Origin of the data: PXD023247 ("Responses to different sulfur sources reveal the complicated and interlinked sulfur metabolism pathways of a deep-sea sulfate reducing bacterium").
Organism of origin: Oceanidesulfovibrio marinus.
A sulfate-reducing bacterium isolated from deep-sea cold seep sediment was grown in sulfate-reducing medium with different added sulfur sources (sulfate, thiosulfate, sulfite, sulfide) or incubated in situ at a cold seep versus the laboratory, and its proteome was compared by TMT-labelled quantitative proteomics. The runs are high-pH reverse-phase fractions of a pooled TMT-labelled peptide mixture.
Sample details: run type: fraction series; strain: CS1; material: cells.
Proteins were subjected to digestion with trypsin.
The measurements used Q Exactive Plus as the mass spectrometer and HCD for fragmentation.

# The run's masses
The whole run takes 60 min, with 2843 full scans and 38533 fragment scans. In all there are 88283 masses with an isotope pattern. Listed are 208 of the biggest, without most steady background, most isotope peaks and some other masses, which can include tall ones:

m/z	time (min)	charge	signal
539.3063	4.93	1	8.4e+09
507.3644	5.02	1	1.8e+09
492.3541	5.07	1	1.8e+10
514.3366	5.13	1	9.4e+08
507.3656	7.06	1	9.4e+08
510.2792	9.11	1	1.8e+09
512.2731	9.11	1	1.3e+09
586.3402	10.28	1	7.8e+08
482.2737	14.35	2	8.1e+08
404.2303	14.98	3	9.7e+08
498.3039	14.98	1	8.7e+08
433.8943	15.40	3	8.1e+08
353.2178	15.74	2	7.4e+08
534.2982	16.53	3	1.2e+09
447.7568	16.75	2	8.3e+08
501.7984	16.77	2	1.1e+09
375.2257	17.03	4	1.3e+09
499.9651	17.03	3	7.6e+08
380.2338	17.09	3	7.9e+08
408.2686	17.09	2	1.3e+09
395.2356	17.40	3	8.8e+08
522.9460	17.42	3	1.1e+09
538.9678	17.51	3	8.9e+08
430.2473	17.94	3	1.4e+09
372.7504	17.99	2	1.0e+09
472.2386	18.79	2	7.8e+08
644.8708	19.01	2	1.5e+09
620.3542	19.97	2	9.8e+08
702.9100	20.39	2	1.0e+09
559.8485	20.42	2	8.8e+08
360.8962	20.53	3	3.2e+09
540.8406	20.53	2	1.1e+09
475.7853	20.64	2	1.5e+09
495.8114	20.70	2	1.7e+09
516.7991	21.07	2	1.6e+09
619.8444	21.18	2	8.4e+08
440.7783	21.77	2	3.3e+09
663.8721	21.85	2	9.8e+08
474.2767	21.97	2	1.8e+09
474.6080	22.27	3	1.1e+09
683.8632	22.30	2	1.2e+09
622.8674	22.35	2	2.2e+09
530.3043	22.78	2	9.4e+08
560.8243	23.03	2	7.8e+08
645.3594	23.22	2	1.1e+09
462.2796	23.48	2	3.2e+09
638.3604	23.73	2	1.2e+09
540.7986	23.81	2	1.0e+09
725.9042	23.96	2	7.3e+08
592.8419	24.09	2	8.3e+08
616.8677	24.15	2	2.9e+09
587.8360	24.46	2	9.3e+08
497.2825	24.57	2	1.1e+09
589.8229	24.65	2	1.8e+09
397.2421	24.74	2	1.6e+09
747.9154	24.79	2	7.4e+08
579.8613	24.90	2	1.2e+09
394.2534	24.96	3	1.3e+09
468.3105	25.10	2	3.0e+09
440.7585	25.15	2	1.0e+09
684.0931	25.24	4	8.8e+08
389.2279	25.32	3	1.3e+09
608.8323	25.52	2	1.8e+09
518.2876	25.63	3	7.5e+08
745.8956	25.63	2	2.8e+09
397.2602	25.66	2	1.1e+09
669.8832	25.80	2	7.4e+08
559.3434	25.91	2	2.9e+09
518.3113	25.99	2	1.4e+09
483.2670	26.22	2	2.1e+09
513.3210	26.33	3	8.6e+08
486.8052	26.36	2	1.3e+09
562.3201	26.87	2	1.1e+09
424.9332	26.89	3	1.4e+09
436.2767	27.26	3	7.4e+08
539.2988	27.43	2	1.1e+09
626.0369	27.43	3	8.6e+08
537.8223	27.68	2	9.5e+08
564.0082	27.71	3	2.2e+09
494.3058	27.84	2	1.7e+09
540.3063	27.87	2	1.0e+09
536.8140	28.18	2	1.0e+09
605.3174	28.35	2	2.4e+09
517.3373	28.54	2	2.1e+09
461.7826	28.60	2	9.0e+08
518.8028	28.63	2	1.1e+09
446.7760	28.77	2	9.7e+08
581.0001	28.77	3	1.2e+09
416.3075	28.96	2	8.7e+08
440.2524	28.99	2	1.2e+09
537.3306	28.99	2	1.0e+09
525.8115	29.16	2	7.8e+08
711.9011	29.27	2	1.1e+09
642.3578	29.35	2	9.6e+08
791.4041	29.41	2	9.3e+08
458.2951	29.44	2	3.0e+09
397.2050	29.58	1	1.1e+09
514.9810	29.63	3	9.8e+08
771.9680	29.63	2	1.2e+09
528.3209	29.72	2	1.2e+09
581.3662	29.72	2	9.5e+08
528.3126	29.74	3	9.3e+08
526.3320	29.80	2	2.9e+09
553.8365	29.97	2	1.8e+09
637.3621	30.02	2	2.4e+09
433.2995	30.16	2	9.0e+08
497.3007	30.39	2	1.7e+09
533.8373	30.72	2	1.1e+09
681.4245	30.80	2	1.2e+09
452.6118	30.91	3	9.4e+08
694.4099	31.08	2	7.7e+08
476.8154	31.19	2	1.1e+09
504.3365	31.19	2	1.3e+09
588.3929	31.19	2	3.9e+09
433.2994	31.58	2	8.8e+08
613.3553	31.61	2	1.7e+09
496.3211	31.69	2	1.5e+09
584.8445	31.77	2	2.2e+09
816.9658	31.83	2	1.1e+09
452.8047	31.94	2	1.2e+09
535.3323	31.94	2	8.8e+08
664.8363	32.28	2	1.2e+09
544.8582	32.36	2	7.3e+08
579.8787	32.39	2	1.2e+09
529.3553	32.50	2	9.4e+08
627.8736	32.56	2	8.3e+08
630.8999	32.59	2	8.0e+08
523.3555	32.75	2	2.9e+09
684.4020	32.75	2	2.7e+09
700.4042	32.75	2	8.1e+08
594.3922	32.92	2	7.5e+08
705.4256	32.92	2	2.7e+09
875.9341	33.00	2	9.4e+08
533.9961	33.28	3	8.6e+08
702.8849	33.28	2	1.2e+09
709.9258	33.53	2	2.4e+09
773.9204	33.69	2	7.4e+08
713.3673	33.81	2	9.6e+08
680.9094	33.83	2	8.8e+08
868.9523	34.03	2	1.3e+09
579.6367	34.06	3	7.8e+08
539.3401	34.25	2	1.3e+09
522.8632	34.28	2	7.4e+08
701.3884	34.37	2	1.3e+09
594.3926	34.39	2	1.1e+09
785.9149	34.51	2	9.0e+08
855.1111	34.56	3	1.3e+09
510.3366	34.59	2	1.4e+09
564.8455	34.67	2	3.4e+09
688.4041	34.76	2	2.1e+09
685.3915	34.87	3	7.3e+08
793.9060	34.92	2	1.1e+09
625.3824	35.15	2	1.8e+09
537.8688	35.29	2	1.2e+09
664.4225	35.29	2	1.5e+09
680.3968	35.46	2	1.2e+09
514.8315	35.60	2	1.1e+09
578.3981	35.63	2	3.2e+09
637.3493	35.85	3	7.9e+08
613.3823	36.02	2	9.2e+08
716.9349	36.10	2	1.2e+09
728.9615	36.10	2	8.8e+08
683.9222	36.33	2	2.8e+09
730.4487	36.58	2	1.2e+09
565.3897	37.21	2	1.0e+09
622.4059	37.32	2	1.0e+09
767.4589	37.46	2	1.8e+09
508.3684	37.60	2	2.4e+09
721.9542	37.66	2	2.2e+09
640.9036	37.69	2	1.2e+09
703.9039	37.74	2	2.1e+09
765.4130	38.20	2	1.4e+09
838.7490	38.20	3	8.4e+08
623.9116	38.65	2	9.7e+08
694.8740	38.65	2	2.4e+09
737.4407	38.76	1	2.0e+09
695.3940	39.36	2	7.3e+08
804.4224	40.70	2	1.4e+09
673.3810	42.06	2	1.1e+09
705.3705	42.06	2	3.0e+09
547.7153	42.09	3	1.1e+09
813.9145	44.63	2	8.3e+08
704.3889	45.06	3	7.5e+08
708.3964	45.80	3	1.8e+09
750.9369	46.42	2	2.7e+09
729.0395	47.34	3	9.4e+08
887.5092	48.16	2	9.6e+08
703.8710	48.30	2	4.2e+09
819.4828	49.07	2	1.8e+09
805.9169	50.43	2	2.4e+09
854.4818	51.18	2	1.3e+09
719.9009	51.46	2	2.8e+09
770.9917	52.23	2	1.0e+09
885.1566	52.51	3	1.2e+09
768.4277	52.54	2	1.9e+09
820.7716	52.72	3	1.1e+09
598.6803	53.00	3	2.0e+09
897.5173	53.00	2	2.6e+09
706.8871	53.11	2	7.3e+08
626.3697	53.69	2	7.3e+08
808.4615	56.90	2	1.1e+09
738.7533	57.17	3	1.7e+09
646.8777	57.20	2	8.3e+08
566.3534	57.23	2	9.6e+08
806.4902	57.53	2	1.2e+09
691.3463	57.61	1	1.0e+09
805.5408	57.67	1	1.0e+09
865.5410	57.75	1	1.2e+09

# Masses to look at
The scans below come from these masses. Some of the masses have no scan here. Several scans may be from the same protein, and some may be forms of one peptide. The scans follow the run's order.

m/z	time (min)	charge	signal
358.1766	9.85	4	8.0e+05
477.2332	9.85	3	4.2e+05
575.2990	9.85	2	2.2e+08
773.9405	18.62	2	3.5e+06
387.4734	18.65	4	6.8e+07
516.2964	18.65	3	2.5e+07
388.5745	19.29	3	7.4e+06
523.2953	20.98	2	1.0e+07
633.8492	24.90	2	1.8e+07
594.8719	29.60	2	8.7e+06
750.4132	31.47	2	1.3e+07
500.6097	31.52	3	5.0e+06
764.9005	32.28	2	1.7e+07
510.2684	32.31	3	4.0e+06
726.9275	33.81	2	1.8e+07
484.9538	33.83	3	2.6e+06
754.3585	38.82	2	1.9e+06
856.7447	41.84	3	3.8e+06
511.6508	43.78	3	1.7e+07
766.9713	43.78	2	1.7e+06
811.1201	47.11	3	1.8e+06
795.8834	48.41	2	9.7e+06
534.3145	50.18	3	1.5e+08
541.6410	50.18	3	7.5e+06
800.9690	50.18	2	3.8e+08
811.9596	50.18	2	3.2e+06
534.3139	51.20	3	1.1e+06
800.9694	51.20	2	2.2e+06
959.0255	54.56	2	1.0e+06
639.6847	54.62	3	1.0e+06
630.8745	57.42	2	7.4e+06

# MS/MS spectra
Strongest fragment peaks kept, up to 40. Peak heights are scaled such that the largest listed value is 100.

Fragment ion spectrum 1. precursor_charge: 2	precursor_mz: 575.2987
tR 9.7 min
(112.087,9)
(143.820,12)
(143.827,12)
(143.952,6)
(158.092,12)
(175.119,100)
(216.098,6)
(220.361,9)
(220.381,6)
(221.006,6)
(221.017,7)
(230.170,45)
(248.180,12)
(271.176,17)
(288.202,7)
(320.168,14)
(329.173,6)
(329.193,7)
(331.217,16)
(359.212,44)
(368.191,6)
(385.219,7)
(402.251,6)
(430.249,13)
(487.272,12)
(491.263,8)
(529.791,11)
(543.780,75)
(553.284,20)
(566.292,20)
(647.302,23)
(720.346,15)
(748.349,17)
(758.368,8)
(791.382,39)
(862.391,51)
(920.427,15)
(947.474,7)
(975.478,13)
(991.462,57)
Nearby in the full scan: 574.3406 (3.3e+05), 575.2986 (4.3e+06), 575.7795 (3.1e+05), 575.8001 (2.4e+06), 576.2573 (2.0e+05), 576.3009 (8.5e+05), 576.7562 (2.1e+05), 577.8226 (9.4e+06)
Proposed peptides: {"[TMT6plex]-EAGC[Carbamidomethyl]TNIR": "99%"}
Marked peaks: 175.119 (y_1 +R) | 288.202 (y_2 +I) | 402.251 (y_3 +N) | 720.346 (y_6 +GC[Carbamidomethyl]T) | 791.382 (y_7 +A) | 359.212 (b_1 +[TMT6plex]-E) | 430.249 (b_2 +A) | 487.272 (b_3 +G) | 647.302 (b_4 +C[Carbamidomethyl]) | 748.349 (b_5 +T) | 862.391 (b_6 +N) | 975.478 (b_7 +I) | 158.092 (y_1-NH3) | 271.176 (y_2-NH3) | 385.219 (y_3-NH3) | 331.217 (a_1) | 566.292 (precursor-H2O^2) | 216.098 (int TN) | 112.087 (imm R-NH3) | 230.170 (cleaved tag)

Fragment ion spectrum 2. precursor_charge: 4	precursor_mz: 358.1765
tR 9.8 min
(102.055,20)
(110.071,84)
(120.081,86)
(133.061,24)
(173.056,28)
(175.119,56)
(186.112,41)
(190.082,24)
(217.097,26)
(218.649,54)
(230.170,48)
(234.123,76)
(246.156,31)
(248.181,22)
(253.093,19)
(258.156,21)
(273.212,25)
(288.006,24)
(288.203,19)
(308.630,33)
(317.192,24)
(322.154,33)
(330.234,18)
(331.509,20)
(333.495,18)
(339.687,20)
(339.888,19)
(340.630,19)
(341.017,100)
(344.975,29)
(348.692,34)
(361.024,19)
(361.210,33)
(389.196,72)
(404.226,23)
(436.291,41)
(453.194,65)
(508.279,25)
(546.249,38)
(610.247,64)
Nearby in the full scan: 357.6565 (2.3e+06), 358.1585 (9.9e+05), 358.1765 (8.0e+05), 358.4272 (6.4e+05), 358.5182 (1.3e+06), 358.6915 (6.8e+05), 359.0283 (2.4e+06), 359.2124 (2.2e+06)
Proposed peptides: {"[TMT6plex]-MFEHDHSAAR": "99%"}
Marked peaks: 175.119 (y_1 +R) | 246.156 (y_2 +A) | 317.192 (y_3 +A) | 404.226 (y_4 +S) | 361.210 (b_1 +[TMT6plex]-M) | 508.279 (b_2 +F) | 453.194 (y_8-NH3^2) | 102.055 (imm E) | 110.071 (imm H) | 120.081 (imm F) | 230.170 (cleaved tag)

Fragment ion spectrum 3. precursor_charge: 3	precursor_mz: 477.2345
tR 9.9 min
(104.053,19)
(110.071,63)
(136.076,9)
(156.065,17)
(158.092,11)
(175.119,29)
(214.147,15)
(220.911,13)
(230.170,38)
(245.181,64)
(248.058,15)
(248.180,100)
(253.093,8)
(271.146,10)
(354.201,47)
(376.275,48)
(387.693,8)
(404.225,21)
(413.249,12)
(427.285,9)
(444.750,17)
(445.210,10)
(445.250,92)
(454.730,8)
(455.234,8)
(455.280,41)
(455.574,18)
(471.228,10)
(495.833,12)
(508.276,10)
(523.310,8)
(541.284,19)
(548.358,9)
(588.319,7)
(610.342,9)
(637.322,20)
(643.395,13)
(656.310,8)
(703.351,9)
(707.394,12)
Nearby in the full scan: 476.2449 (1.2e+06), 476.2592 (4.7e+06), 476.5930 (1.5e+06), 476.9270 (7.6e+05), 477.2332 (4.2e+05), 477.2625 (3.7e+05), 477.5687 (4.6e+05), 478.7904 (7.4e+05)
The same neutral mass as scan 2, in a different charge state and at about the same time. Shared peaks include that scan's b_2, y_1 and y_4.
Proposed peptides: {"[TMT6plex]-MFEHDHSAAR": "99%"}
Marked peaks: 175.119 (y_1 +R) | 404.225 (y_4 +SAA) | 541.284 (y_5 +H) | 271.146 (y_5^2) | 656.310 (y_6 +D) | 508.276 (b_2 +[TMT6plex]-MF) | 637.322 (b_3 +E) | 387.693 (b_4^2 +H) | 445.210 (b_5^2 +D) | 158.092 (y_1-NH3) | 471.228 (precursor-H2O^3) | 104.053 (imm M) | 110.071 (imm H) | 230.170 (cleaved tag)

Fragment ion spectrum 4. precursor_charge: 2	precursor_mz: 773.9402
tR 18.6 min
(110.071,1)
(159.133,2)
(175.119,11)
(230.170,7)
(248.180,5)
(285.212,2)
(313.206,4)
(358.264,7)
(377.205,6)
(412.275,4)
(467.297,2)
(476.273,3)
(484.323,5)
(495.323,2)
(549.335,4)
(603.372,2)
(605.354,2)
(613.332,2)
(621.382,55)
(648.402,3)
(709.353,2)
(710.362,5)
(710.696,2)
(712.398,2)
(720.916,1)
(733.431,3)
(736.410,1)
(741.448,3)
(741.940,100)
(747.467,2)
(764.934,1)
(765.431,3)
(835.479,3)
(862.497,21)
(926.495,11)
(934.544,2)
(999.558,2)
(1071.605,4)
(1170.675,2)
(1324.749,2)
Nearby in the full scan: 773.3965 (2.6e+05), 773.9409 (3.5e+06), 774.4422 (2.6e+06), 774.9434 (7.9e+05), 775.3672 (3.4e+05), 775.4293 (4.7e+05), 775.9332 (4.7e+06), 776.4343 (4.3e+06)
Proposed peptides: {"[TMT6plex]-M[Oxidation]VHVVDHPLVR": "99%"}
Marked peaks: 175.119 (y_1 +R) | 484.323 (y_4 +PLV) | 621.382 (y_5 +H) | 736.410 (y_6 +D) | 835.479 (y_7 +V) | 934.544 (y_8 +V) | 1071.605 (y_9 +H) | 1170.675 (y_10 +V) | 377.205 (b_1 +[TMT6plex]-M[Oxidation]) | 476.273 (b_2 +V) | 613.332 (b_3 +H) | 712.398 (b_4 +V) | 926.495 (b_6 +VD) | 467.297 (y_4-NH3) | 412.275 (b_2-CH4SO) | 549.335 (b_3-CH4SO) | 648.402 (b_4-CH4SO) | 747.467 (b_5-CH4SO) | 862.497 (b_6-CH4SO) | 999.558 (b_7-CH4SO) | 741.940 (precursor-CH4SO^2) | 764.934 (precursor-H2O^2) | 765.431 (precursor-NH3^2) | 110.071 (imm H) | 230.170 (cleaved tag)

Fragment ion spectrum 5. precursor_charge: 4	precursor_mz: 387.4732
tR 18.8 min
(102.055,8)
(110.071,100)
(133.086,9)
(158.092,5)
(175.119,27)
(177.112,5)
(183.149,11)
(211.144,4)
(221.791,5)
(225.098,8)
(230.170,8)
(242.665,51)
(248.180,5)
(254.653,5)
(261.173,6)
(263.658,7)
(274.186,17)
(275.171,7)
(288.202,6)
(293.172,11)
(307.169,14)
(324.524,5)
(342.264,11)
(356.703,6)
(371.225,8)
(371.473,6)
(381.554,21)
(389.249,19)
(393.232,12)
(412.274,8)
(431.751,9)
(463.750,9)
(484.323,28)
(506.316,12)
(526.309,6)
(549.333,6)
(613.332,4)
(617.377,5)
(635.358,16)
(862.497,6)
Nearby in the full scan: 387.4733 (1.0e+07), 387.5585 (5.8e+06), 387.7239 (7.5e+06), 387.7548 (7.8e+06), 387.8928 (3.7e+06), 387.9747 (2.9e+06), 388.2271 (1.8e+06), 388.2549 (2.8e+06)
Same neutral mass as scan 4, at another charge and at about the same time. Recurring here: scan 4's b_3, y_1 and y_4.
Proposed peptides: {"[TMT6plex]-M[Oxidation]VHVVDHPLVR": "99%"}
Marked peaks: 175.119 (y_1 +R) | 274.186 (y_2 +V) | 484.323 (y_4 +PL) | 242.665 (y_4^2) | 613.332 (b_3 +[TMT6plex]-M[Oxidation]VH) | 307.169 (b_3^2) | 356.703 (b_4^2 +V) | 463.750 (b_6^2 +VD) | 158.092 (y_1-NH3) | 412.274 (b_2-CH4SO) | 549.333 (b_3-CH4SO) | 862.497 (b_6-CH4SO) | 371.473 (precursor-CH4SO^4) | 183.149 (int PL-CO) | 211.144 (int PL) | 110.071 (imm H) | 230.170 (cleaved tag)

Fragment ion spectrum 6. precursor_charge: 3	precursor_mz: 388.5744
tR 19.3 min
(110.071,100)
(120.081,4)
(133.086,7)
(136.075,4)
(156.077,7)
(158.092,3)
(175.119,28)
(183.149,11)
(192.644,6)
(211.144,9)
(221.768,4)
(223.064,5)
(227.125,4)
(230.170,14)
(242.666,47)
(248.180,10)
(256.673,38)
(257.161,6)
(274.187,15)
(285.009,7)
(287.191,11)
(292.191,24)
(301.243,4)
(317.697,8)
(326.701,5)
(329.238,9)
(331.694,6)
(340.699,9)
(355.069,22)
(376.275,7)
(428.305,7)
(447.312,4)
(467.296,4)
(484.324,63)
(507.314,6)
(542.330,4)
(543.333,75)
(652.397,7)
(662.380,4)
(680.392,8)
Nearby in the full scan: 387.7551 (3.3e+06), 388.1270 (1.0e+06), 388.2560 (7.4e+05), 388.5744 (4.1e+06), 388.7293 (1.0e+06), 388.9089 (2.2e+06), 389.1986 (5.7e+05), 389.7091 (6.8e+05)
Relative to scan 5, this peptide measures about 383.16 Da lighter. The peaks in common include that scan's y_1, y_2, y_4 and y_4^2.
Proposed peptides: {"[TMT6plex]-VVDHPLVR": "99%"}
Marked peaks: 175.119 (y_1 +R) | 274.187 (y_2 +V) | 484.324 (y_4 +PL) | 242.666 (y_4^2) | 329.238 (b_1 +[TMT6plex]-V) | 428.305 (b_2 +V) | 543.333 (b_3 +D) | 680.392 (b_4 +H) | 340.699 (b_4^2) | 158.092 (y_1-NH3) | 257.161 (y_2-NH3) | 467.296 (y_4-NH3) | 662.380 (b_4-H2O) | 331.694 (b_4-H2O^2) | 301.243 (a_1) | 652.397 (a_4) | 183.149 (int PL-CO) | 211.144 (int PL) | 110.071 (imm H) | 230.170 (cleaved tag)

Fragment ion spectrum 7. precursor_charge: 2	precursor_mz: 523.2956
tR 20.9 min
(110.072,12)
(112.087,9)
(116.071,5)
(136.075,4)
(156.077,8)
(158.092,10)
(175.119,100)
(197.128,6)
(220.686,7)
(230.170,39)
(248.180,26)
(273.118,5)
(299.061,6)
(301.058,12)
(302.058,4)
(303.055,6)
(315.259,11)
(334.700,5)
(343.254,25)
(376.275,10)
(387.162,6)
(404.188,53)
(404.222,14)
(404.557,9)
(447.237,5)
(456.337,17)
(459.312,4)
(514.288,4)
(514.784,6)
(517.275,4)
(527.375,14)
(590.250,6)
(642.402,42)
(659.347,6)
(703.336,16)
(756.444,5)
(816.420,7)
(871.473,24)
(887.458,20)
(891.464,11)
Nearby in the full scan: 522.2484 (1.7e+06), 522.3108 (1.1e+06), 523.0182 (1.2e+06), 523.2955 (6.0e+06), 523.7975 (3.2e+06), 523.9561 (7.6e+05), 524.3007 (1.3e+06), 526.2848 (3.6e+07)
Proposed peptides: {"[TMT6plex]-LLADNDR": "99%"}
Marked peaks: 175.119 (y_1 +R) | 404.188 (y_3 +ND) | 590.250 (y_5 +AD) | 703.336 (y_6 +L) | 343.254 (b_1 +[TMT6plex]-L) | 456.337 (b_2 +L) | 527.375 (b_3 +A) | 642.402 (b_4 +D) | 756.444 (b_5 +N) | 871.473 (b_6 +D) | 158.092 (y_1-NH3) | 273.118 (y_2-NH3) | 387.162 (y_3-NH3) | 315.259 (a_1) | 514.288 (precursor-H2O^2) | 514.784 (precursor-NH3^2) | 112.087 (imm R-NH3) | 230.170 (cleaved tag)

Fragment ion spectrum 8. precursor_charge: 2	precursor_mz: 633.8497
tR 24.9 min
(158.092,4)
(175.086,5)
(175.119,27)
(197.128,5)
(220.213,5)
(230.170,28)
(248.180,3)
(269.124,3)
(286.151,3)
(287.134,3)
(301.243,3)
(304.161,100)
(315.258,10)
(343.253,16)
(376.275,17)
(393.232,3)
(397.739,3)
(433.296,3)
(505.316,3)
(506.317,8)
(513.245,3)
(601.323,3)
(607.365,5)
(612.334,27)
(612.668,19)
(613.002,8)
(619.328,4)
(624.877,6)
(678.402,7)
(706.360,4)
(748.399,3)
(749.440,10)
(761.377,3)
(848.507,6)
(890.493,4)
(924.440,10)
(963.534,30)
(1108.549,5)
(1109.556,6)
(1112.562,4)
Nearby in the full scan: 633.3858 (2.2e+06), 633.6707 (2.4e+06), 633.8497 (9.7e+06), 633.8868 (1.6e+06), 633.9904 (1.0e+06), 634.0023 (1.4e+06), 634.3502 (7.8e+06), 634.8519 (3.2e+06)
Proposed peptides: {"[TMT6plex]-IYTAAVDER": "99%"}
Marked peaks: 175.119 (y_1 +R) | 304.161 (y_2 +E) | 761.377 (y_7) | 924.440 (y_8 +Y) | 343.253 (b_1 +[TMT6plex]-I) | 506.317 (b_2 +Y) | 607.365 (b_3 +T) | 678.402 (b_4 +A) | 749.440 (b_5 +A) | 848.507 (b_6 +V) | 963.534 (b_7 +D) | 158.092 (y_1-NH3) | 286.151 (y_2-H2O) | 287.134 (y_2-NH3) | 315.258 (a_1) | 230.170 (cleaved tag)

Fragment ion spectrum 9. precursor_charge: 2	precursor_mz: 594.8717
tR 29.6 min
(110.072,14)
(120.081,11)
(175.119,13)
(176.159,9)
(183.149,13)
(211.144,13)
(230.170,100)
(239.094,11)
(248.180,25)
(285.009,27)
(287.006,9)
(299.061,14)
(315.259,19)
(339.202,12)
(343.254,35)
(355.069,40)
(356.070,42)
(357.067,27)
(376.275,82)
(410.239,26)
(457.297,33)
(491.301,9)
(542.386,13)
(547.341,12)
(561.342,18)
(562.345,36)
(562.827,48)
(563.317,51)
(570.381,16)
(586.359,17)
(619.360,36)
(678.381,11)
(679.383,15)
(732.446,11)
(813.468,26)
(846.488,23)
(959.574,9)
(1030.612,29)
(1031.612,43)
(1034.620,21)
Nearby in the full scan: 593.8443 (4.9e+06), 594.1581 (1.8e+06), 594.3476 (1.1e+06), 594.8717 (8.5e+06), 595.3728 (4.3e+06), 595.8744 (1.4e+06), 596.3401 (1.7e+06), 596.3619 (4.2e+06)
Proposed peptides: {"[TMT6plex]-LNIGADK[TMT6plex]": "99%"}
Marked peaks: 376.275 (y_1 +K[TMT6plex]) | 491.301 (y_2 +D) | 562.345 (y_3 +A) | 619.360 (y_4 +G) | 732.446 (y_5 +I) | 846.488 (y_6 +N) | 343.254 (b_1 +[TMT6plex]-L) | 457.297 (b_2 +N) | 570.381 (b_3 +I) | 813.468 (b_6 +GAD) | 315.259 (a_1) | 542.386 (a_3) | 586.359 (precursor-NH3^2) | 230.170 (cleaved tag)

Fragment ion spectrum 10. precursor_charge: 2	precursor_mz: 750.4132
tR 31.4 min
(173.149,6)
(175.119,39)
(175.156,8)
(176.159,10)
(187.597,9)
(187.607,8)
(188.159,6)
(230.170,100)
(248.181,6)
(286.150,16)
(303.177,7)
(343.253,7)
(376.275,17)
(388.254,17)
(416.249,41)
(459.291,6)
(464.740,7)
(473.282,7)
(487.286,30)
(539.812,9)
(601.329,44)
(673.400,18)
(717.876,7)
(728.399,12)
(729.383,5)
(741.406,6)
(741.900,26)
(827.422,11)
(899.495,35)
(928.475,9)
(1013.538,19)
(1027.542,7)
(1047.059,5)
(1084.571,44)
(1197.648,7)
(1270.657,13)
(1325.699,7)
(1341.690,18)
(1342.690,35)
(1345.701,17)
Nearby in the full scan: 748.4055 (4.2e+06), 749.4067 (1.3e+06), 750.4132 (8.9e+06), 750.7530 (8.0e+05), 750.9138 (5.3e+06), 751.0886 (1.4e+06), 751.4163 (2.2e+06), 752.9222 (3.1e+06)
Proposed peptides: {"[TMT6plex]-WANPETVGIQR": "99%"}
Marked peaks: 175.119 (y_1 +R) | 303.177 (y_2 +Q) | 473.282 (y_4 +GI) | 673.400 (y_6 +TV) | 899.495 (y_8 +PE) | 1013.538 (y_9 +N) | 416.249 (b_1 +[TMT6plex]-W) | 487.286 (b_2 +A) | 601.329 (b_3 +N) | 827.422 (b_5 +PE) | 928.475 (b_6 +T) | 1027.542 (b_7 +V) | 1084.571 (b_8 +G) | 1197.648 (b_9 +I) | 1325.699 (b_10 +Q) | 286.150 (y_2-NH3) | 388.254 (a_1) | 459.291 (a_2) | 741.406 (precursor-H2O^2) | 741.900 (precursor-NH3^2) | 230.170 (cleaved tag)

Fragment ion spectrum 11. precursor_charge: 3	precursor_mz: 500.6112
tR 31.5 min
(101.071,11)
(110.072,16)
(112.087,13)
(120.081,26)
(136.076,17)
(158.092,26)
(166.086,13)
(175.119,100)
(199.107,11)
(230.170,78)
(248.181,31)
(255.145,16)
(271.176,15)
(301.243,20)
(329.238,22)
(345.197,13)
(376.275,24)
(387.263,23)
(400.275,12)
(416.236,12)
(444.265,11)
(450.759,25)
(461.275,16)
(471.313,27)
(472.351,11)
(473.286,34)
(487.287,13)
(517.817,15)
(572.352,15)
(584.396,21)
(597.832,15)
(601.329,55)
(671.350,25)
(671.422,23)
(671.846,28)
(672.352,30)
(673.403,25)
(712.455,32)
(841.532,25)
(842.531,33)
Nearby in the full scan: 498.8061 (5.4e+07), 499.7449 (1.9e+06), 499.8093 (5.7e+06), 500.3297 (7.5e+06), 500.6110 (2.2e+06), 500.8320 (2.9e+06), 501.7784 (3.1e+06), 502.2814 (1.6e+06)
The same neutral mass as scan 10, in a different charge state and at about the same time. Recurring here: scan 10's b_2, b_3, y_1, y_4 and y_6.
Proposed peptides: {"[TMT6plex]-WANPETVGIQR": "99%"}
Marked peaks: 175.119 (y_1 +R) | 473.286 (y_4 +GIQ) | 572.352 (y_5 +V) | 673.403 (y_6 +T) | 487.287 (b_2 +[TMT6plex]-WA) | 601.329 (b_3 +N) | 158.092 (y_1-NH3) | 101.071 (imm Q) | 112.087 (imm R-NH3) | 230.170 (cleaved tag)
Likely also present: [TMT6plex]-VAALQLR, 2+, precursor 500.33. Ions: 400.275 (b_2) | 471.313 (b_3) | 584.396 (b_4) | 671.422 (y_6) | 712.455 (b_5)

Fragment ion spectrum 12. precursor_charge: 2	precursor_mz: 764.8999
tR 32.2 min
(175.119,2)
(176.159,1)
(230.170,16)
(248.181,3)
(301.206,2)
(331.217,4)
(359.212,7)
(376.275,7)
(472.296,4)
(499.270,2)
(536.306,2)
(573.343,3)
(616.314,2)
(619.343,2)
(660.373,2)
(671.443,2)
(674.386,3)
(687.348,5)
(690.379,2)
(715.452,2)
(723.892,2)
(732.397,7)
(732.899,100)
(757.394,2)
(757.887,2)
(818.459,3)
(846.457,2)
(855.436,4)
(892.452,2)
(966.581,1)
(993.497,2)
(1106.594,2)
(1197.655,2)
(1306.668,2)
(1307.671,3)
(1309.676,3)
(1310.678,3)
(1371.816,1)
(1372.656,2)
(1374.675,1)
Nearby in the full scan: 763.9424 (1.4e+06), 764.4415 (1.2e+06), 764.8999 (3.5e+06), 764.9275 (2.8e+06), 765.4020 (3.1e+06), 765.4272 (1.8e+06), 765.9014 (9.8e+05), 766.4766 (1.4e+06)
Proposed peptides: {"[TMT6plex]-ELTSWM[Oxidation]C[Carbamidomethyl]K[TMT6plex]": "90%"}
Marked peaks: 376.275 (y_1 +K[TMT6plex]) | 536.306 (y_2 +C[Carbamidomethyl]) | 359.212 (b_1 +[TMT6plex]-E) | 472.296 (b_2 +L) | 573.343 (b_3 +T) | 660.373 (b_4 +S) | 846.457 (b_5 +W) | 993.497 (b_6 +M[Oxidation]) | 619.343 (y_3-CH4SO) | 892.452 (y_5-CH4SO) | 331.217 (a_1) | 818.459 (a_5) | 732.899 (precursor-CH4SO^2) | 230.170 (cleaved tag)

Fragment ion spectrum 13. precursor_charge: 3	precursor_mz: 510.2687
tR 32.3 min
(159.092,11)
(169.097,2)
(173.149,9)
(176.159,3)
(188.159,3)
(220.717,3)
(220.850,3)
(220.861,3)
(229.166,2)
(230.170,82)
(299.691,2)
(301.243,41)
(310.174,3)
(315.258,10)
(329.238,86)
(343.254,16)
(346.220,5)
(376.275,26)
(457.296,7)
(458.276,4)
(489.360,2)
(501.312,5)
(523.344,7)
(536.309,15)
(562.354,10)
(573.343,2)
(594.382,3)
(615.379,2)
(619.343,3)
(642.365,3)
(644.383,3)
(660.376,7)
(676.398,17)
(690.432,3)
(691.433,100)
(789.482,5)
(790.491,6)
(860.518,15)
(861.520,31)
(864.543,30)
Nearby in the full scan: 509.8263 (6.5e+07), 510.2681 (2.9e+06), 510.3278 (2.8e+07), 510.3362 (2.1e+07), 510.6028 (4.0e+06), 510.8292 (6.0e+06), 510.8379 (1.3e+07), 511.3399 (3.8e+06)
Same neutral mass as scan 12, in a different charge state and at about the same time. The peaks in common include scan 12's b_3, b_4, y_1 and y_2.
Proposed peptides: {"[TMT6plex]-ELTSWM[Oxidation]C[Carbamidomethyl]K[TMT6plex]": "80%", "[TMT6plex]-LETSWM[Oxidation]C[Carbamidomethyl]K[TMT6plex]": "10%"}
Two adjacent residues could be the other way round.
Marked peaks, assuming the first: 376.275 (y_1 +K[TMT6plex]) | 536.309 (y_2 +C[Carbamidomethyl]) | 573.343 (b_3 +[TMT6plex]-ELT) | 660.376 (b_4 +S) | 619.343 (y_3-CH4SO) | 642.365 (b_4-H2O) | 159.092 (imm W) | 230.170 (cleaved tag)

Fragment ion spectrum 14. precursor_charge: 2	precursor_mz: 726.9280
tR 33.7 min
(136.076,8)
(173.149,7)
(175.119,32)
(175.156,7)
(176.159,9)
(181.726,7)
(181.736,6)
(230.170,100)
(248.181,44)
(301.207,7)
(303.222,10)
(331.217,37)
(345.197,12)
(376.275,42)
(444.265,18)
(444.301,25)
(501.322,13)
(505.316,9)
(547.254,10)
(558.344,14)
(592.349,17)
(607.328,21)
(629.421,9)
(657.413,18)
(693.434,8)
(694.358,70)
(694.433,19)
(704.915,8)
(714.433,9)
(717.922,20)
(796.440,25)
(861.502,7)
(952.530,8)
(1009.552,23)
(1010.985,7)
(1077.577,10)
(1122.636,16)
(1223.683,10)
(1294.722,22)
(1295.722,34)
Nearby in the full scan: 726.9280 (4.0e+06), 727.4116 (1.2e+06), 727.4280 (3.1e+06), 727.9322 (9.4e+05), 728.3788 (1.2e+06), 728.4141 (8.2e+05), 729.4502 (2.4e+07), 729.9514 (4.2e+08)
Proposed peptides: {"[TMT6plex]-TLGGVGFSEK[TMT6plex]": "99%"}
Marked peaks: 376.275 (y_1 +K[TMT6plex]) | 505.316 (y_2 +E) | 592.349 (y_3 +S) | 796.440 (y_5 +GF) | 952.530 (y_7 +GV) | 1009.552 (y_8 +G) | 1122.636 (y_9 +L) | 331.217 (b_1 +[TMT6plex]-T) | 444.301 (b_2 +L) | 501.322 (b_3 +G) | 558.344 (b_4 +G) | 657.413 (b_5 +V) | 714.433 (b_6 +G) | 861.502 (b_7 +F) | 1077.577 (b_9 +SE) | 303.222 (a_1) | 629.421 (a_5) | 717.922 (precursor-H2O^2) | 230.170 (cleaved tag)

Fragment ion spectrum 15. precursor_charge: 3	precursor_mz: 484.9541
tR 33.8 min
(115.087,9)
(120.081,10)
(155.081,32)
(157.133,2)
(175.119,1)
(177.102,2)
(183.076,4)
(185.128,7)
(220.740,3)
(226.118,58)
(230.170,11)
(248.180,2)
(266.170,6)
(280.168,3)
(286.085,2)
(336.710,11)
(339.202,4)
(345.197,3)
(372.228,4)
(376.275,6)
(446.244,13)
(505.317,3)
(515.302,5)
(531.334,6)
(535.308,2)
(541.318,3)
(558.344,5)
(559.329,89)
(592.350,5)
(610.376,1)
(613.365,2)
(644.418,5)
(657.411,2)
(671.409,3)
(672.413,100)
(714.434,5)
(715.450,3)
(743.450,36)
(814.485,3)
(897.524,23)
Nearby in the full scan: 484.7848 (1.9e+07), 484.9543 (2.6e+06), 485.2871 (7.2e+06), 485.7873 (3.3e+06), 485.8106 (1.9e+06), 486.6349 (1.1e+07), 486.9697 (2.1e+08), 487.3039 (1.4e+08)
Same neutral mass as scan 14, at another charge and at about the same time. The peaks in common include that scan's b_4, b_5, b_6, y_1, y_2 and y_3.
Proposed peptides: {"[TMT6plex]-TLGGVGFSEK[TMT6plex]": "90%"}
Marked peaks: 376.275 (y_1 +K[TMT6plex]) | 505.317 (y_2 +E) | 592.350 (y_3 +S) | 558.344 (b_4) | 657.411 (b_5 +V) | 714.434 (b_6 +G) | 120.081 (imm F) | 230.170 (cleaved tag)

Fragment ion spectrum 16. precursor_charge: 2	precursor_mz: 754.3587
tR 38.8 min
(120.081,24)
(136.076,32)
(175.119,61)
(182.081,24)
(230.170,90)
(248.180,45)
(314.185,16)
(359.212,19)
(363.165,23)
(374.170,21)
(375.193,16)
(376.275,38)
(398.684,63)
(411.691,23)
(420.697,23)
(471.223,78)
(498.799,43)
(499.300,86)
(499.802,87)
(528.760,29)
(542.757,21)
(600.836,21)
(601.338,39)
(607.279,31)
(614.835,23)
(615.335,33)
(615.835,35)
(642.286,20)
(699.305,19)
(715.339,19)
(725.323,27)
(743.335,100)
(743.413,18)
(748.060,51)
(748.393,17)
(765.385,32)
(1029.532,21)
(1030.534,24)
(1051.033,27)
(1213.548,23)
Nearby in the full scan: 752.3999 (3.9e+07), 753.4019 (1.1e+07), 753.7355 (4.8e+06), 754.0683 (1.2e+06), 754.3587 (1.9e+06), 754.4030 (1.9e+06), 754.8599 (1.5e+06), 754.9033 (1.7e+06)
Proposed peptides: {"[TMT6plex]-HDC[Carbamidomethyl]TPPFEIY": "99%"}
Marked peaks: 182.081 (y_1 +Y) | 765.385 (y_6) | 642.286 (b_3 +[TMT6plex]-HDC[Carbamidomethyl]) | 743.335 (b_4 +T) | 420.697 (b_5^2 +P) | 542.757 (b_7^2 +PF) | 1213.548 (b_8 +E) | 607.279 (b_8^2) | 725.323 (b_4-H2O) | 411.691 (b_5-H2O^2) | 715.339 (a_4) | 374.170 (int PFE) | 471.223 (int PPFE) | 120.081 (imm F) | 136.076 (imm Y) | 230.170 (cleaved tag)

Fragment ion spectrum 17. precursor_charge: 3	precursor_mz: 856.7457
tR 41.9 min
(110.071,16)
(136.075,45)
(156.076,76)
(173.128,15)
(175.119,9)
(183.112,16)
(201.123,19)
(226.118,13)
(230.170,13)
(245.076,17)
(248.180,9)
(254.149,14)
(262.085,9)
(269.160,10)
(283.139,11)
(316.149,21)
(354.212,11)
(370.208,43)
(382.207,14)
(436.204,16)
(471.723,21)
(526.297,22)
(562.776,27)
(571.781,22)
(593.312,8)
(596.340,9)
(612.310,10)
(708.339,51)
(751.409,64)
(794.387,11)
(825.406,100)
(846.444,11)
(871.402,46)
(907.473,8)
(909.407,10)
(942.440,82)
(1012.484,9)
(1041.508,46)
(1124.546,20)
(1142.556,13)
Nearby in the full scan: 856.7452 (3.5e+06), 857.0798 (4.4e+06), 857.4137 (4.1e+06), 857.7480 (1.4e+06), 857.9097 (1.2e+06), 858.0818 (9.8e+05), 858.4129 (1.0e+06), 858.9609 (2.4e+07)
Proposed peptides: {"[TMT6plex]-SFEDYAVTVDEANM[Oxidation]PQGVTLH": "99%"}
Marked peaks: 156.076 (y_1 +H) | 269.160 (y_2 +L) | 370.208 (y_3 +T) | 526.297 (y_5 +GV) | 751.409 (y_7 +PQ) | 1012.484 (y_9 +NM[Oxidation]) | 593.312 (b_3 +[TMT6plex]-SFE) | 708.339 (b_4 +D) | 871.402 (b_5 +Y) | 942.440 (b_6 +A) | 1041.508 (b_7 +V) | 1142.556 (b_8 +T) | 1124.546 (b_8-H2O) | 173.128 (int VT-CO) | 183.112 (int VT-H2O) | 201.123 (int VT) | 226.118 (int PQ) | 245.076 (int ED) | 262.085 (int NM[Oxidation]) | 283.139 (int PQG) | 316.149 (int TVD) | 382.207 (int PQGV) | 596.340 (int PQGVTL) | 110.071 (imm H) | 136.075 (imm Y) | 230.170 (cleaved tag)

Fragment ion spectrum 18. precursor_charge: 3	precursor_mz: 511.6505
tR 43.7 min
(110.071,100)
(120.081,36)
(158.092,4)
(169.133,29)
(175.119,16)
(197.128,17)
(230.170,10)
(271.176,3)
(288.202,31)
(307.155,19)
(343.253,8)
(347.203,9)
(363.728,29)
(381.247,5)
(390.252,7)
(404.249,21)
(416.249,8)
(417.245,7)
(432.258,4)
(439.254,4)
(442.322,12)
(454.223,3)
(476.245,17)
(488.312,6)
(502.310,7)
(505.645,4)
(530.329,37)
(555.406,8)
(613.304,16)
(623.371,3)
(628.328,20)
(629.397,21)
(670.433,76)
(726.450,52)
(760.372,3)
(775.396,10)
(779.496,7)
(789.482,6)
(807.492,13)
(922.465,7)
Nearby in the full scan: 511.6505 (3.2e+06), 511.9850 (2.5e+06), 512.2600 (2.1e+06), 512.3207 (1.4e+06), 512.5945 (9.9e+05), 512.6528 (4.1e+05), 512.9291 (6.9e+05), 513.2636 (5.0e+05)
Proposed peptides: {"[TMT6plex]-LVLDHPVIELR": "99%"}
Marked peaks: 175.119 (y_1 +R) | 288.202 (y_2 +L) | 417.245 (y_3 +E) | 530.329 (y_4 +I) | 629.397 (y_5 +V) | 726.450 (y_6 +P) | 363.728 (y_6^2) | 432.258 (y_7^2 +H) | 343.253 (b_1 +[TMT6plex]-L) | 442.322 (b_2 +V) | 555.406 (b_3 +L) | 670.433 (b_4 +D) | 807.492 (b_5 +H) | 404.249 (b_5^2) | 502.310 (b_7^2 +PV) | 623.371 (b_9^2 +IE) | 158.092 (y_1-NH3) | 271.176 (y_2-NH3) | 789.482 (b_5-H2O) | 779.496 (a_5) | 505.645 (precursor-H2O^3) | 169.133 (int PV-CO) | 197.128 (int PV) | 439.254 (int PVIE) | 110.071 (imm H) | 230.170 (cleaved tag)
Likely also present: [TMT6plex]-WPDFFHEATR, 3+, precursor 512.26. Ions: 347.203 (y_3) | 476.245 (y_4) | 613.304 (y_5) | 628.328 (b_3) | 760.372 (y_6) | 775.396 (b_4) | 922.465 (b_5)

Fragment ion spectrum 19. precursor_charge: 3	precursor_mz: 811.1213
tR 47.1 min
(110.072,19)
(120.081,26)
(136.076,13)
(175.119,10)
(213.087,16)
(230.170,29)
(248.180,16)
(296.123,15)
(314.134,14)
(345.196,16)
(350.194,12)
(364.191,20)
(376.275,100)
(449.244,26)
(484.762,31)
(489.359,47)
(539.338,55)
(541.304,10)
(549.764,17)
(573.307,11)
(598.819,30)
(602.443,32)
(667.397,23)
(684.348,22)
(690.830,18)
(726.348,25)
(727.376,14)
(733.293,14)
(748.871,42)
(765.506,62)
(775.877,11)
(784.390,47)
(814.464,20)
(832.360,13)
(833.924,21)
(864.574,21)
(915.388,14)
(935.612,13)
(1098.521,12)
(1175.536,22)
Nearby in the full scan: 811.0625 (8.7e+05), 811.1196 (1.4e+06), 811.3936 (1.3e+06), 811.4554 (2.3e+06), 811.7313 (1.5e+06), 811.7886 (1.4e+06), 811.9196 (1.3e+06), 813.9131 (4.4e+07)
Proposed peptides: {"[TMT6plex]-VTC[Carbamidomethyl]HLGALDGNEAVYLLK[TMT6plex]": "99%"}
Marked peaks: 376.275 (y_1 +K[TMT6plex]) | 489.359 (y_2 +L) | 602.443 (y_3 +L) | 765.506 (y_4 +Y) | 864.574 (y_5 +V) | 935.612 (y_6 +A) | 727.376 (b_4) | 364.191 (b_4^2) | 449.244 (b_6^2 +LG) | 484.762 (b_7^2 +A) | 541.304 (b_8^2 +L) | 598.819 (b_9^2 +D) | 684.348 (b_11^2 +GN) | 748.871 (b_12^2 +E) | 784.390 (b_13^2 +A) | 833.924 (b_14^2 +V) | 775.877 (b_13-NH3^2) | 110.072 (imm H) | 136.076 (imm Y) | 230.170 (cleaved tag)

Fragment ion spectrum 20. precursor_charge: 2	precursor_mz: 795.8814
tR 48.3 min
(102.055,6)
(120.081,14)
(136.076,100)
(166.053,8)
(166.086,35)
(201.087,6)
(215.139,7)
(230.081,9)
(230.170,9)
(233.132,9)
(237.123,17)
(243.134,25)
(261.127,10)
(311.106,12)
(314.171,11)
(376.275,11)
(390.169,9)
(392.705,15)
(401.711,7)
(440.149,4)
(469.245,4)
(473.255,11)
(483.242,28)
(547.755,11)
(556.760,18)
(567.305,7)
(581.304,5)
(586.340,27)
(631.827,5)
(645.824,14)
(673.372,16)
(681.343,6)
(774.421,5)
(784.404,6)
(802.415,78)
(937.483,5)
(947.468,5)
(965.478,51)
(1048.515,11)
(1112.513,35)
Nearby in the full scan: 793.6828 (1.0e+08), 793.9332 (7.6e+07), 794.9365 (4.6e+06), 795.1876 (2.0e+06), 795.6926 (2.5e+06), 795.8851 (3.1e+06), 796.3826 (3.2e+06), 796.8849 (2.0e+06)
Proposed peptides: {"[TMT6plex]-NELSEYM[Oxidation]LEAF": "99%"}
Marked peaks: 166.086 (y_1 +F) | 237.123 (y_2 +A) | 473.255 (b_2 +[TMT6plex]-NE) | 586.340 (b_3 +L) | 673.372 (b_4 +S) | 802.415 (b_5 +E) | 965.478 (b_6 +Y) | 1112.513 (b_7 +M[Oxidation]) | 784.404 (b_5-H2O) | 947.468 (b_6-H2O) | 1048.515 (b_7-CH4SO) | 774.421 (a_5) | 937.483 (a_6) | 201.087 (int EA) | 215.139 (int EL-CO) | 233.132 (int M[Oxidation]L-CO) | 243.134 (int EL) | 261.127 (int M[Oxidation]L) | 311.106 (int YM[Oxidation]) | 314.171 (int LEA) | 390.169 (int M[Oxidation]LE) | 440.149 (int EYM[Oxidation]) | 102.055 (imm E) | 120.081 (imm F) | 136.076 (imm Y) | 230.170 (cleaved tag)

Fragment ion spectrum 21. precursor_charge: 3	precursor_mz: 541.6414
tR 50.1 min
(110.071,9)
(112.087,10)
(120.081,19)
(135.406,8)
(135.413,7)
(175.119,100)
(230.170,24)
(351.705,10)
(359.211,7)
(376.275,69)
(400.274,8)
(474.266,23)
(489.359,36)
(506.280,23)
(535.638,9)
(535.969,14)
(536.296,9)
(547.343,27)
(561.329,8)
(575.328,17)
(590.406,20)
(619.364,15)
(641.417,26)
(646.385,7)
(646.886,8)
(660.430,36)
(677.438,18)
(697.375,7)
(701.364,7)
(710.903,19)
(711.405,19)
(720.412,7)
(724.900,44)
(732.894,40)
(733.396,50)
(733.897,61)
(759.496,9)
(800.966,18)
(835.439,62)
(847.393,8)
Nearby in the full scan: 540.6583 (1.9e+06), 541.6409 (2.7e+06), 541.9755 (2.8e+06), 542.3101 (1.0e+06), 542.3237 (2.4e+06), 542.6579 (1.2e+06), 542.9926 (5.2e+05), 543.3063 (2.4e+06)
Proposed peptides: {"[TMT6plex]-GLFLVAAPEGIER, carrying a sodium ion in place of a proton (+21.982 Da) at an undetermined site": "90%"}
Marked peaks: 175.119 (y_1 +R) | 474.266 (y_4 +GIE) | 400.274 (b_2 +[TMT6plex]-GL) | 547.343 (b_3 +F) | 660.430 (b_4 +L) | 759.496 (b_5 +V) | 847.393 (y_8-NH3) | 535.638 (precursor-H2O^3) | 535.969 (precursor-NH3^3) | 112.087 (imm R-NH3) | 120.081 (imm F) | 230.170 (cleaved tag)

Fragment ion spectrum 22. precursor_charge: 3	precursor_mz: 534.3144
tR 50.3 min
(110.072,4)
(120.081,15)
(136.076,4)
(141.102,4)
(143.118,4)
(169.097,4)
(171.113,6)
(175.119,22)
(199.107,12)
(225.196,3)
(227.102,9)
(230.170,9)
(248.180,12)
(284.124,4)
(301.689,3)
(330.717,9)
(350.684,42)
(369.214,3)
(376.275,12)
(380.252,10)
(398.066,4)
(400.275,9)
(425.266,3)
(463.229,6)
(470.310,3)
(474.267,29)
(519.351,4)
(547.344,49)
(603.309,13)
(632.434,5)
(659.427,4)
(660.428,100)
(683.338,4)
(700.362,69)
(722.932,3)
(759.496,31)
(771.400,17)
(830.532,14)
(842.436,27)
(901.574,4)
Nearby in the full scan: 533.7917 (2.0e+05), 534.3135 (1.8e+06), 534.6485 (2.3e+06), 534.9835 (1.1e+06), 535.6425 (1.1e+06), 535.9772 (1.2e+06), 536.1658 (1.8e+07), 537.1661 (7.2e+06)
Relative to scan 21, this peptide measures about 21.98 Da lighter. Shared peaks include scan 21's b_2, b_3, b_4, b_5, y_1 and y_4.
Proposed peptides: {"[TMT6plex]-GLFLVAAPEGIER": "99%"}
Marked peaks: 175.119 (y_1 +R) | 474.267 (y_4 +GIE) | 603.309 (y_5 +E) | 700.362 (y_6 +P) | 350.684 (y_6^2) | 771.400 (y_7 +A) | 842.436 (y_8 +A) | 400.275 (b_2 +[TMT6plex]-GL) | 547.344 (b_3 +F) | 660.428 (b_4 +L) | 759.496 (b_5 +V) | 830.532 (b_6 +A) | 901.574 (b_7 +A) | 683.338 (y_6-NH3) | 519.351 (a_3) | 632.434 (a_4) | 141.102 (int AP-CO) | 143.118 (int VA-CO) | 169.097 (int AP) | 171.113 (int VA) | 199.107 (int PE-CO) | 227.102 (int PE) | 284.124 (int PEG) | 120.081 (imm F) | 230.170 (cleaved tag)

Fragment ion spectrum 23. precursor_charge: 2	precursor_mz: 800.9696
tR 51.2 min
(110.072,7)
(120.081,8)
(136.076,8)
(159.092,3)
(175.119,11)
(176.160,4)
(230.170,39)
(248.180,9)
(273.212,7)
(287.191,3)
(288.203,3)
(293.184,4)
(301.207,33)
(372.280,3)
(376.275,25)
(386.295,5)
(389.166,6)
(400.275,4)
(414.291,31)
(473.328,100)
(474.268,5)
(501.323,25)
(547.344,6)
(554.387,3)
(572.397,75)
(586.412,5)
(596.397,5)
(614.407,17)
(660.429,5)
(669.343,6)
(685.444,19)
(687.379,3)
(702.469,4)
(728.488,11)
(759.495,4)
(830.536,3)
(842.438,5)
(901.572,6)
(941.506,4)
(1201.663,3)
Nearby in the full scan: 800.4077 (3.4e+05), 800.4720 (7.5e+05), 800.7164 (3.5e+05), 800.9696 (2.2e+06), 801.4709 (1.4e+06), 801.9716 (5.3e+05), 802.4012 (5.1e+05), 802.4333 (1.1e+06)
The same neutral mass as scan 22, in a different charge state. The peaks in common include scan 22's b_3, b_4, b_5, b_6, b_7, y_1, y_4 and y_8.
Proposed peptides: {"[TMT6plex]-GLFLVAAPEGIER": "90%"}
Marked peaks: 175.119 (y_1 +R) | 474.268 (y_4 +GIE) | 842.438 (y_8) | 941.506 (y_9 +V) | 1201.663 (y_11 +FL) | 287.191 (b_1 +[TMT6plex]-G) | 400.275 (b_2 +L) | 547.344 (b_3 +F) | 660.429 (b_4 +L) | 759.495 (b_5 +V) | 830.536 (b_6 +A) | 901.572 (b_7 +A) | 372.280 (a_2) | 120.081 (imm F) | 230.170 (cleaved tag)

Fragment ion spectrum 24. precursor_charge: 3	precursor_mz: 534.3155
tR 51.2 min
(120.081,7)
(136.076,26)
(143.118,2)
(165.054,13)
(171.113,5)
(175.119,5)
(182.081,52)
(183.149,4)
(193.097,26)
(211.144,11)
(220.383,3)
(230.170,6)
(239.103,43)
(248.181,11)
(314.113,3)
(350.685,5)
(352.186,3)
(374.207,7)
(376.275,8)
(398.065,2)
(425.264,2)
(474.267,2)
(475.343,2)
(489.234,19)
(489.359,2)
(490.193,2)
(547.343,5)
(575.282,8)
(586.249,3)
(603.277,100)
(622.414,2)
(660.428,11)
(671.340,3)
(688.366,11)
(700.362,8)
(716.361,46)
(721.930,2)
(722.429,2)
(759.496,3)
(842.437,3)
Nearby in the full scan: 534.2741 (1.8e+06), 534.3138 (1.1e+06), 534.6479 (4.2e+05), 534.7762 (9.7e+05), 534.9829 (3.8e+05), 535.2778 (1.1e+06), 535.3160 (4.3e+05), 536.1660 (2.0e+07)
The same neutral mass as scan 23, in a different charge state and at about the same time. The peaks in common include scan 23's b_3, b_4, b_5, y_1, y_4 and y_8.
Proposed peptides: {"[TMT6plex]-GLFLVAAPEGIER": "90%"}
Marked peaks: 175.119 (y_1 +R) | 474.267 (y_4 +GIE) | 700.362 (y_6 +PE) | 350.685 (y_6^2) | 842.437 (y_8 +AA) | 547.343 (b_3 +[TMT6plex]-GLF) | 660.428 (b_4 +L) | 759.496 (b_5 +V) | 120.081 (imm F) | 230.170 (cleaved tag)

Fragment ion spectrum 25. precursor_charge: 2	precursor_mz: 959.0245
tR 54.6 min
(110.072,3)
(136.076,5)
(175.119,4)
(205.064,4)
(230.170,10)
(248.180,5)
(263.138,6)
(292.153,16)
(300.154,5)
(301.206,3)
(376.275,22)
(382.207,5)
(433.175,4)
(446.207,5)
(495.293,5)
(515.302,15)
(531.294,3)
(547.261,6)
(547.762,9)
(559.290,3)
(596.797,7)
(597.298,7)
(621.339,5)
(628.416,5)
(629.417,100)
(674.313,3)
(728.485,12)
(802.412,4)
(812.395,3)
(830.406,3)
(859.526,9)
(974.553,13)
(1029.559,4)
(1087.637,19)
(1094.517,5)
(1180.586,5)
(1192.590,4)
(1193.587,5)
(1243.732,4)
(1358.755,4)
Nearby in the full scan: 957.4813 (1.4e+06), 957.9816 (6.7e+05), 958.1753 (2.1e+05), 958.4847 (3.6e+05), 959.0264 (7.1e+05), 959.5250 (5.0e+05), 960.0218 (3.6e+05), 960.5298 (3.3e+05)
Proposed peptides: {"AGIGM[Oxidation]LDGVLDMVPGVK[TMT6plex]": "99%"}
Marked peaks: 376.275 (y_1 +K[TMT6plex]) | 629.417 (y_4 +PGV) | 728.485 (y_5 +V) | 859.526 (y_6 +M) | 974.553 (y_7 +D) | 1087.637 (y_8 +L) | 1243.732 (y_10 +GV) | 1358.755 (y_11 +D) | 446.207 (b_5) | 559.290 (b_6 +L) | 674.313 (b_7 +D) | 830.406 (b_9 +GV) | 382.207 (b_5-CH4SO) | 495.293 (b_6-CH4SO) | 812.395 (b_9-H2O) | 531.294 (a_6) | 802.412 (a_9) | 205.064 (int GM[Oxidation]) | 433.175 (int GM[Oxidation]LD) | 230.170 (cleaved tag)

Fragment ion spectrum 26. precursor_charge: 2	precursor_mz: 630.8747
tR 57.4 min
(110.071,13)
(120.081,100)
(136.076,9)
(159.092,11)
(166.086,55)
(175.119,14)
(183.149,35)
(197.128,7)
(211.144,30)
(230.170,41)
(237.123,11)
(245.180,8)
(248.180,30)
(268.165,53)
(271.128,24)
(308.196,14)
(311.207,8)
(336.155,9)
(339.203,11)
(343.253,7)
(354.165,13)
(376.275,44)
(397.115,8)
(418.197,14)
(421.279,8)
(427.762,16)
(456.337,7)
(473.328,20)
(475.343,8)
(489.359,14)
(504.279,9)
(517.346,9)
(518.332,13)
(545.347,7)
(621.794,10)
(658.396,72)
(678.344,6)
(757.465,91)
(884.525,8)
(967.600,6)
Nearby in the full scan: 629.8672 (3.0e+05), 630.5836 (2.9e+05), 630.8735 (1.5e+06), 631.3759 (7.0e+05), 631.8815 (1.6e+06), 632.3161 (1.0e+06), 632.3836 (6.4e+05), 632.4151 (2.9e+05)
Proposed peptides: {"[TMT6plex]-LLSDVPLGAF": "99%"}
Marked peaks: 166.086 (y_1 +F) | 237.123 (y_2 +A) | 504.279 (y_5 +PLG) | 343.253 (b_1 +[TMT6plex]-L) | 456.337 (b_2 +L) | 658.396 (b_4 +SD) | 757.465 (b_5 +V) | 967.600 (b_7 +PL) | 183.149 (int PL-CO) | 197.128 (int VP) | 211.144 (int PL) | 268.165 (int PLG) | 339.203 (int PLGA) | 120.081 (imm F) | 230.170 (cleaved tag)

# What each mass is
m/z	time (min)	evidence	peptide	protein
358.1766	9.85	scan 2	[TMT6plex]-MFEHDHSAAR	cas7c
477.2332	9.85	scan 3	[TMT6plex]-MFEHDHSAAR	cas7c
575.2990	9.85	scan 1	[TMT6plex]-EAGC[Carbamidomethyl]TNIR	upp
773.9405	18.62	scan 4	[TMT6plex]-M[Oxidation]VHVVDHPLVR	upp
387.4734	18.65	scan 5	[TMT6plex]-M[Oxidation]VHVVDHPLVR	upp
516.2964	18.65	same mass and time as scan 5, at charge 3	[TMT6plex]-M[Oxidation]VHVVDHPLVR	upp
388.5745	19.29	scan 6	[TMT6plex]-VVDHPLVR	upp
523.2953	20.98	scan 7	[TMT6plex]-LLADNDR	asnB
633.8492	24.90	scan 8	[TMT6plex]-IYTAAVDER	upp
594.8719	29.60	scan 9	[TMT6plex]-LNIGADK[TMT6plex]	AsmA domain-containing protein (A0A6P1ZL13)
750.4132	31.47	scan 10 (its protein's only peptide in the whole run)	[TMT6plex]-WANPETVGIQR	Acyltransferase (A0A6P1ZGK1) (rests on one peptide)
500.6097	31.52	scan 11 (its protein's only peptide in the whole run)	[TMT6plex]-WANPETVGIQR	Acyltransferase (A0A6P1ZGK1) (rests on one peptide)
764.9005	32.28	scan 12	[TMT6plex]-ELTSWM[Oxidation]C[Carbamidomethyl]K[TMT6plex]	cas7c
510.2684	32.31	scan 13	[TMT6plex]-ELTSWM[Oxidation]C[Carbamidomethyl]K[TMT6plex] (uncertain)	cas7c, if the peptide is right
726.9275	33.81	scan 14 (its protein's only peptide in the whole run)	[TMT6plex]-TLGGVGFSEK[TMT6plex]	murB (rests on one peptide)
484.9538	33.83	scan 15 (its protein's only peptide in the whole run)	[TMT6plex]-TLGGVGFSEK[TMT6plex]	murB (rests on one peptide)
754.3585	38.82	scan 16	[TMT6plex]-HDC[Carbamidomethyl]TPPFEIY	cas7c
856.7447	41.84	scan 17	[TMT6plex]-SFEDYAVTVDEANM[Oxidation]PQGVTLH	cas7c
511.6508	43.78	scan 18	[TMT6plex]-LVLDHPVIELR	AsmA domain-containing protein (A0A6P1ZL13)
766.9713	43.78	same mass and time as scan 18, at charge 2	[TMT6plex]-LVLDHPVIELR	AsmA domain-containing protein (A0A6P1ZL13)
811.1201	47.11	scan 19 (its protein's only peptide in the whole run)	[TMT6plex]-VTC[Carbamidomethyl]HLGALDGNEAVYLLK[TMT6plex]	IclR family transcriptional regulator (A0ABX6NAF1) (rests on one peptide)
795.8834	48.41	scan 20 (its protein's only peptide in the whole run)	[TMT6plex]-NELSEYM[Oxidation]LEAF	Nitroreductase family protein (A0ABX6NIN8) (rests on one peptide)
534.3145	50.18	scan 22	[TMT6plex]-GLFLVAAPEGIER	upp
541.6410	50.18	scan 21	[TMT6plex]-GLFLVAAPEGIER, carrying a sodium ion in place of a proton (+21.982 Da) at an undetermined site	upp
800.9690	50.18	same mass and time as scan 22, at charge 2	[TMT6plex]-GLFLVAAPEGIER	upp
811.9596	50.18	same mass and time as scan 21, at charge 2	[TMT6plex]-GLFLVAAPEGIER + a sodium ion in place of a proton (+21.982 Da) (site open)	upp
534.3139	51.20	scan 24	[TMT6plex]-GLFLVAAPEGIER	upp
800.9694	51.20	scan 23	[TMT6plex]-GLFLVAAPEGIER	upp
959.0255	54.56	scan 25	AGIGM[Oxidation]LDGVLDMVPGVK[TMT6plex]	upp
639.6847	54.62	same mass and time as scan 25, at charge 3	AGIGM[Oxidation]LDGVLDMVPGVK[TMT6plex]	upp
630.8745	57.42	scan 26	[TMT6plex]-LLSDVPLGAF	asnB

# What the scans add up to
- Scans 1, 4, 5, 6, 8, 21, 22, 23, 24 and 25: 6 peptides of Uracil phosphoribosyltransferase (upp, A0A6P1ZEZ9). These scans cover residues 1-11, 78-94, 147-167 and 177-185 of its 207 residues.
- Scans 2, 3, 12, 16 and 17: 4 peptides of Type I-C CRISPR-associated protein Cas7/Csd2 (cas7c, A0ABX6NI78). These scans cover residues 59-68, 104-111, 213-222 and 265-285 of its 288 residues. Scan 13 may belong here too.
- Scans 7 and 26: 2 peptides of asparagine synthase (glutamine-hydrolyzing) (asnB, A0ABX6NIH2). These scans cover residues 296-305 and 663-669 of its 695 residues.
- Scans 9 and 18: 2 peptides of AsmA domain-containing protein (DQK91_00745, A0A6P1ZL13). These scans cover residues 108-118 and 424-430 of its 1106 residues.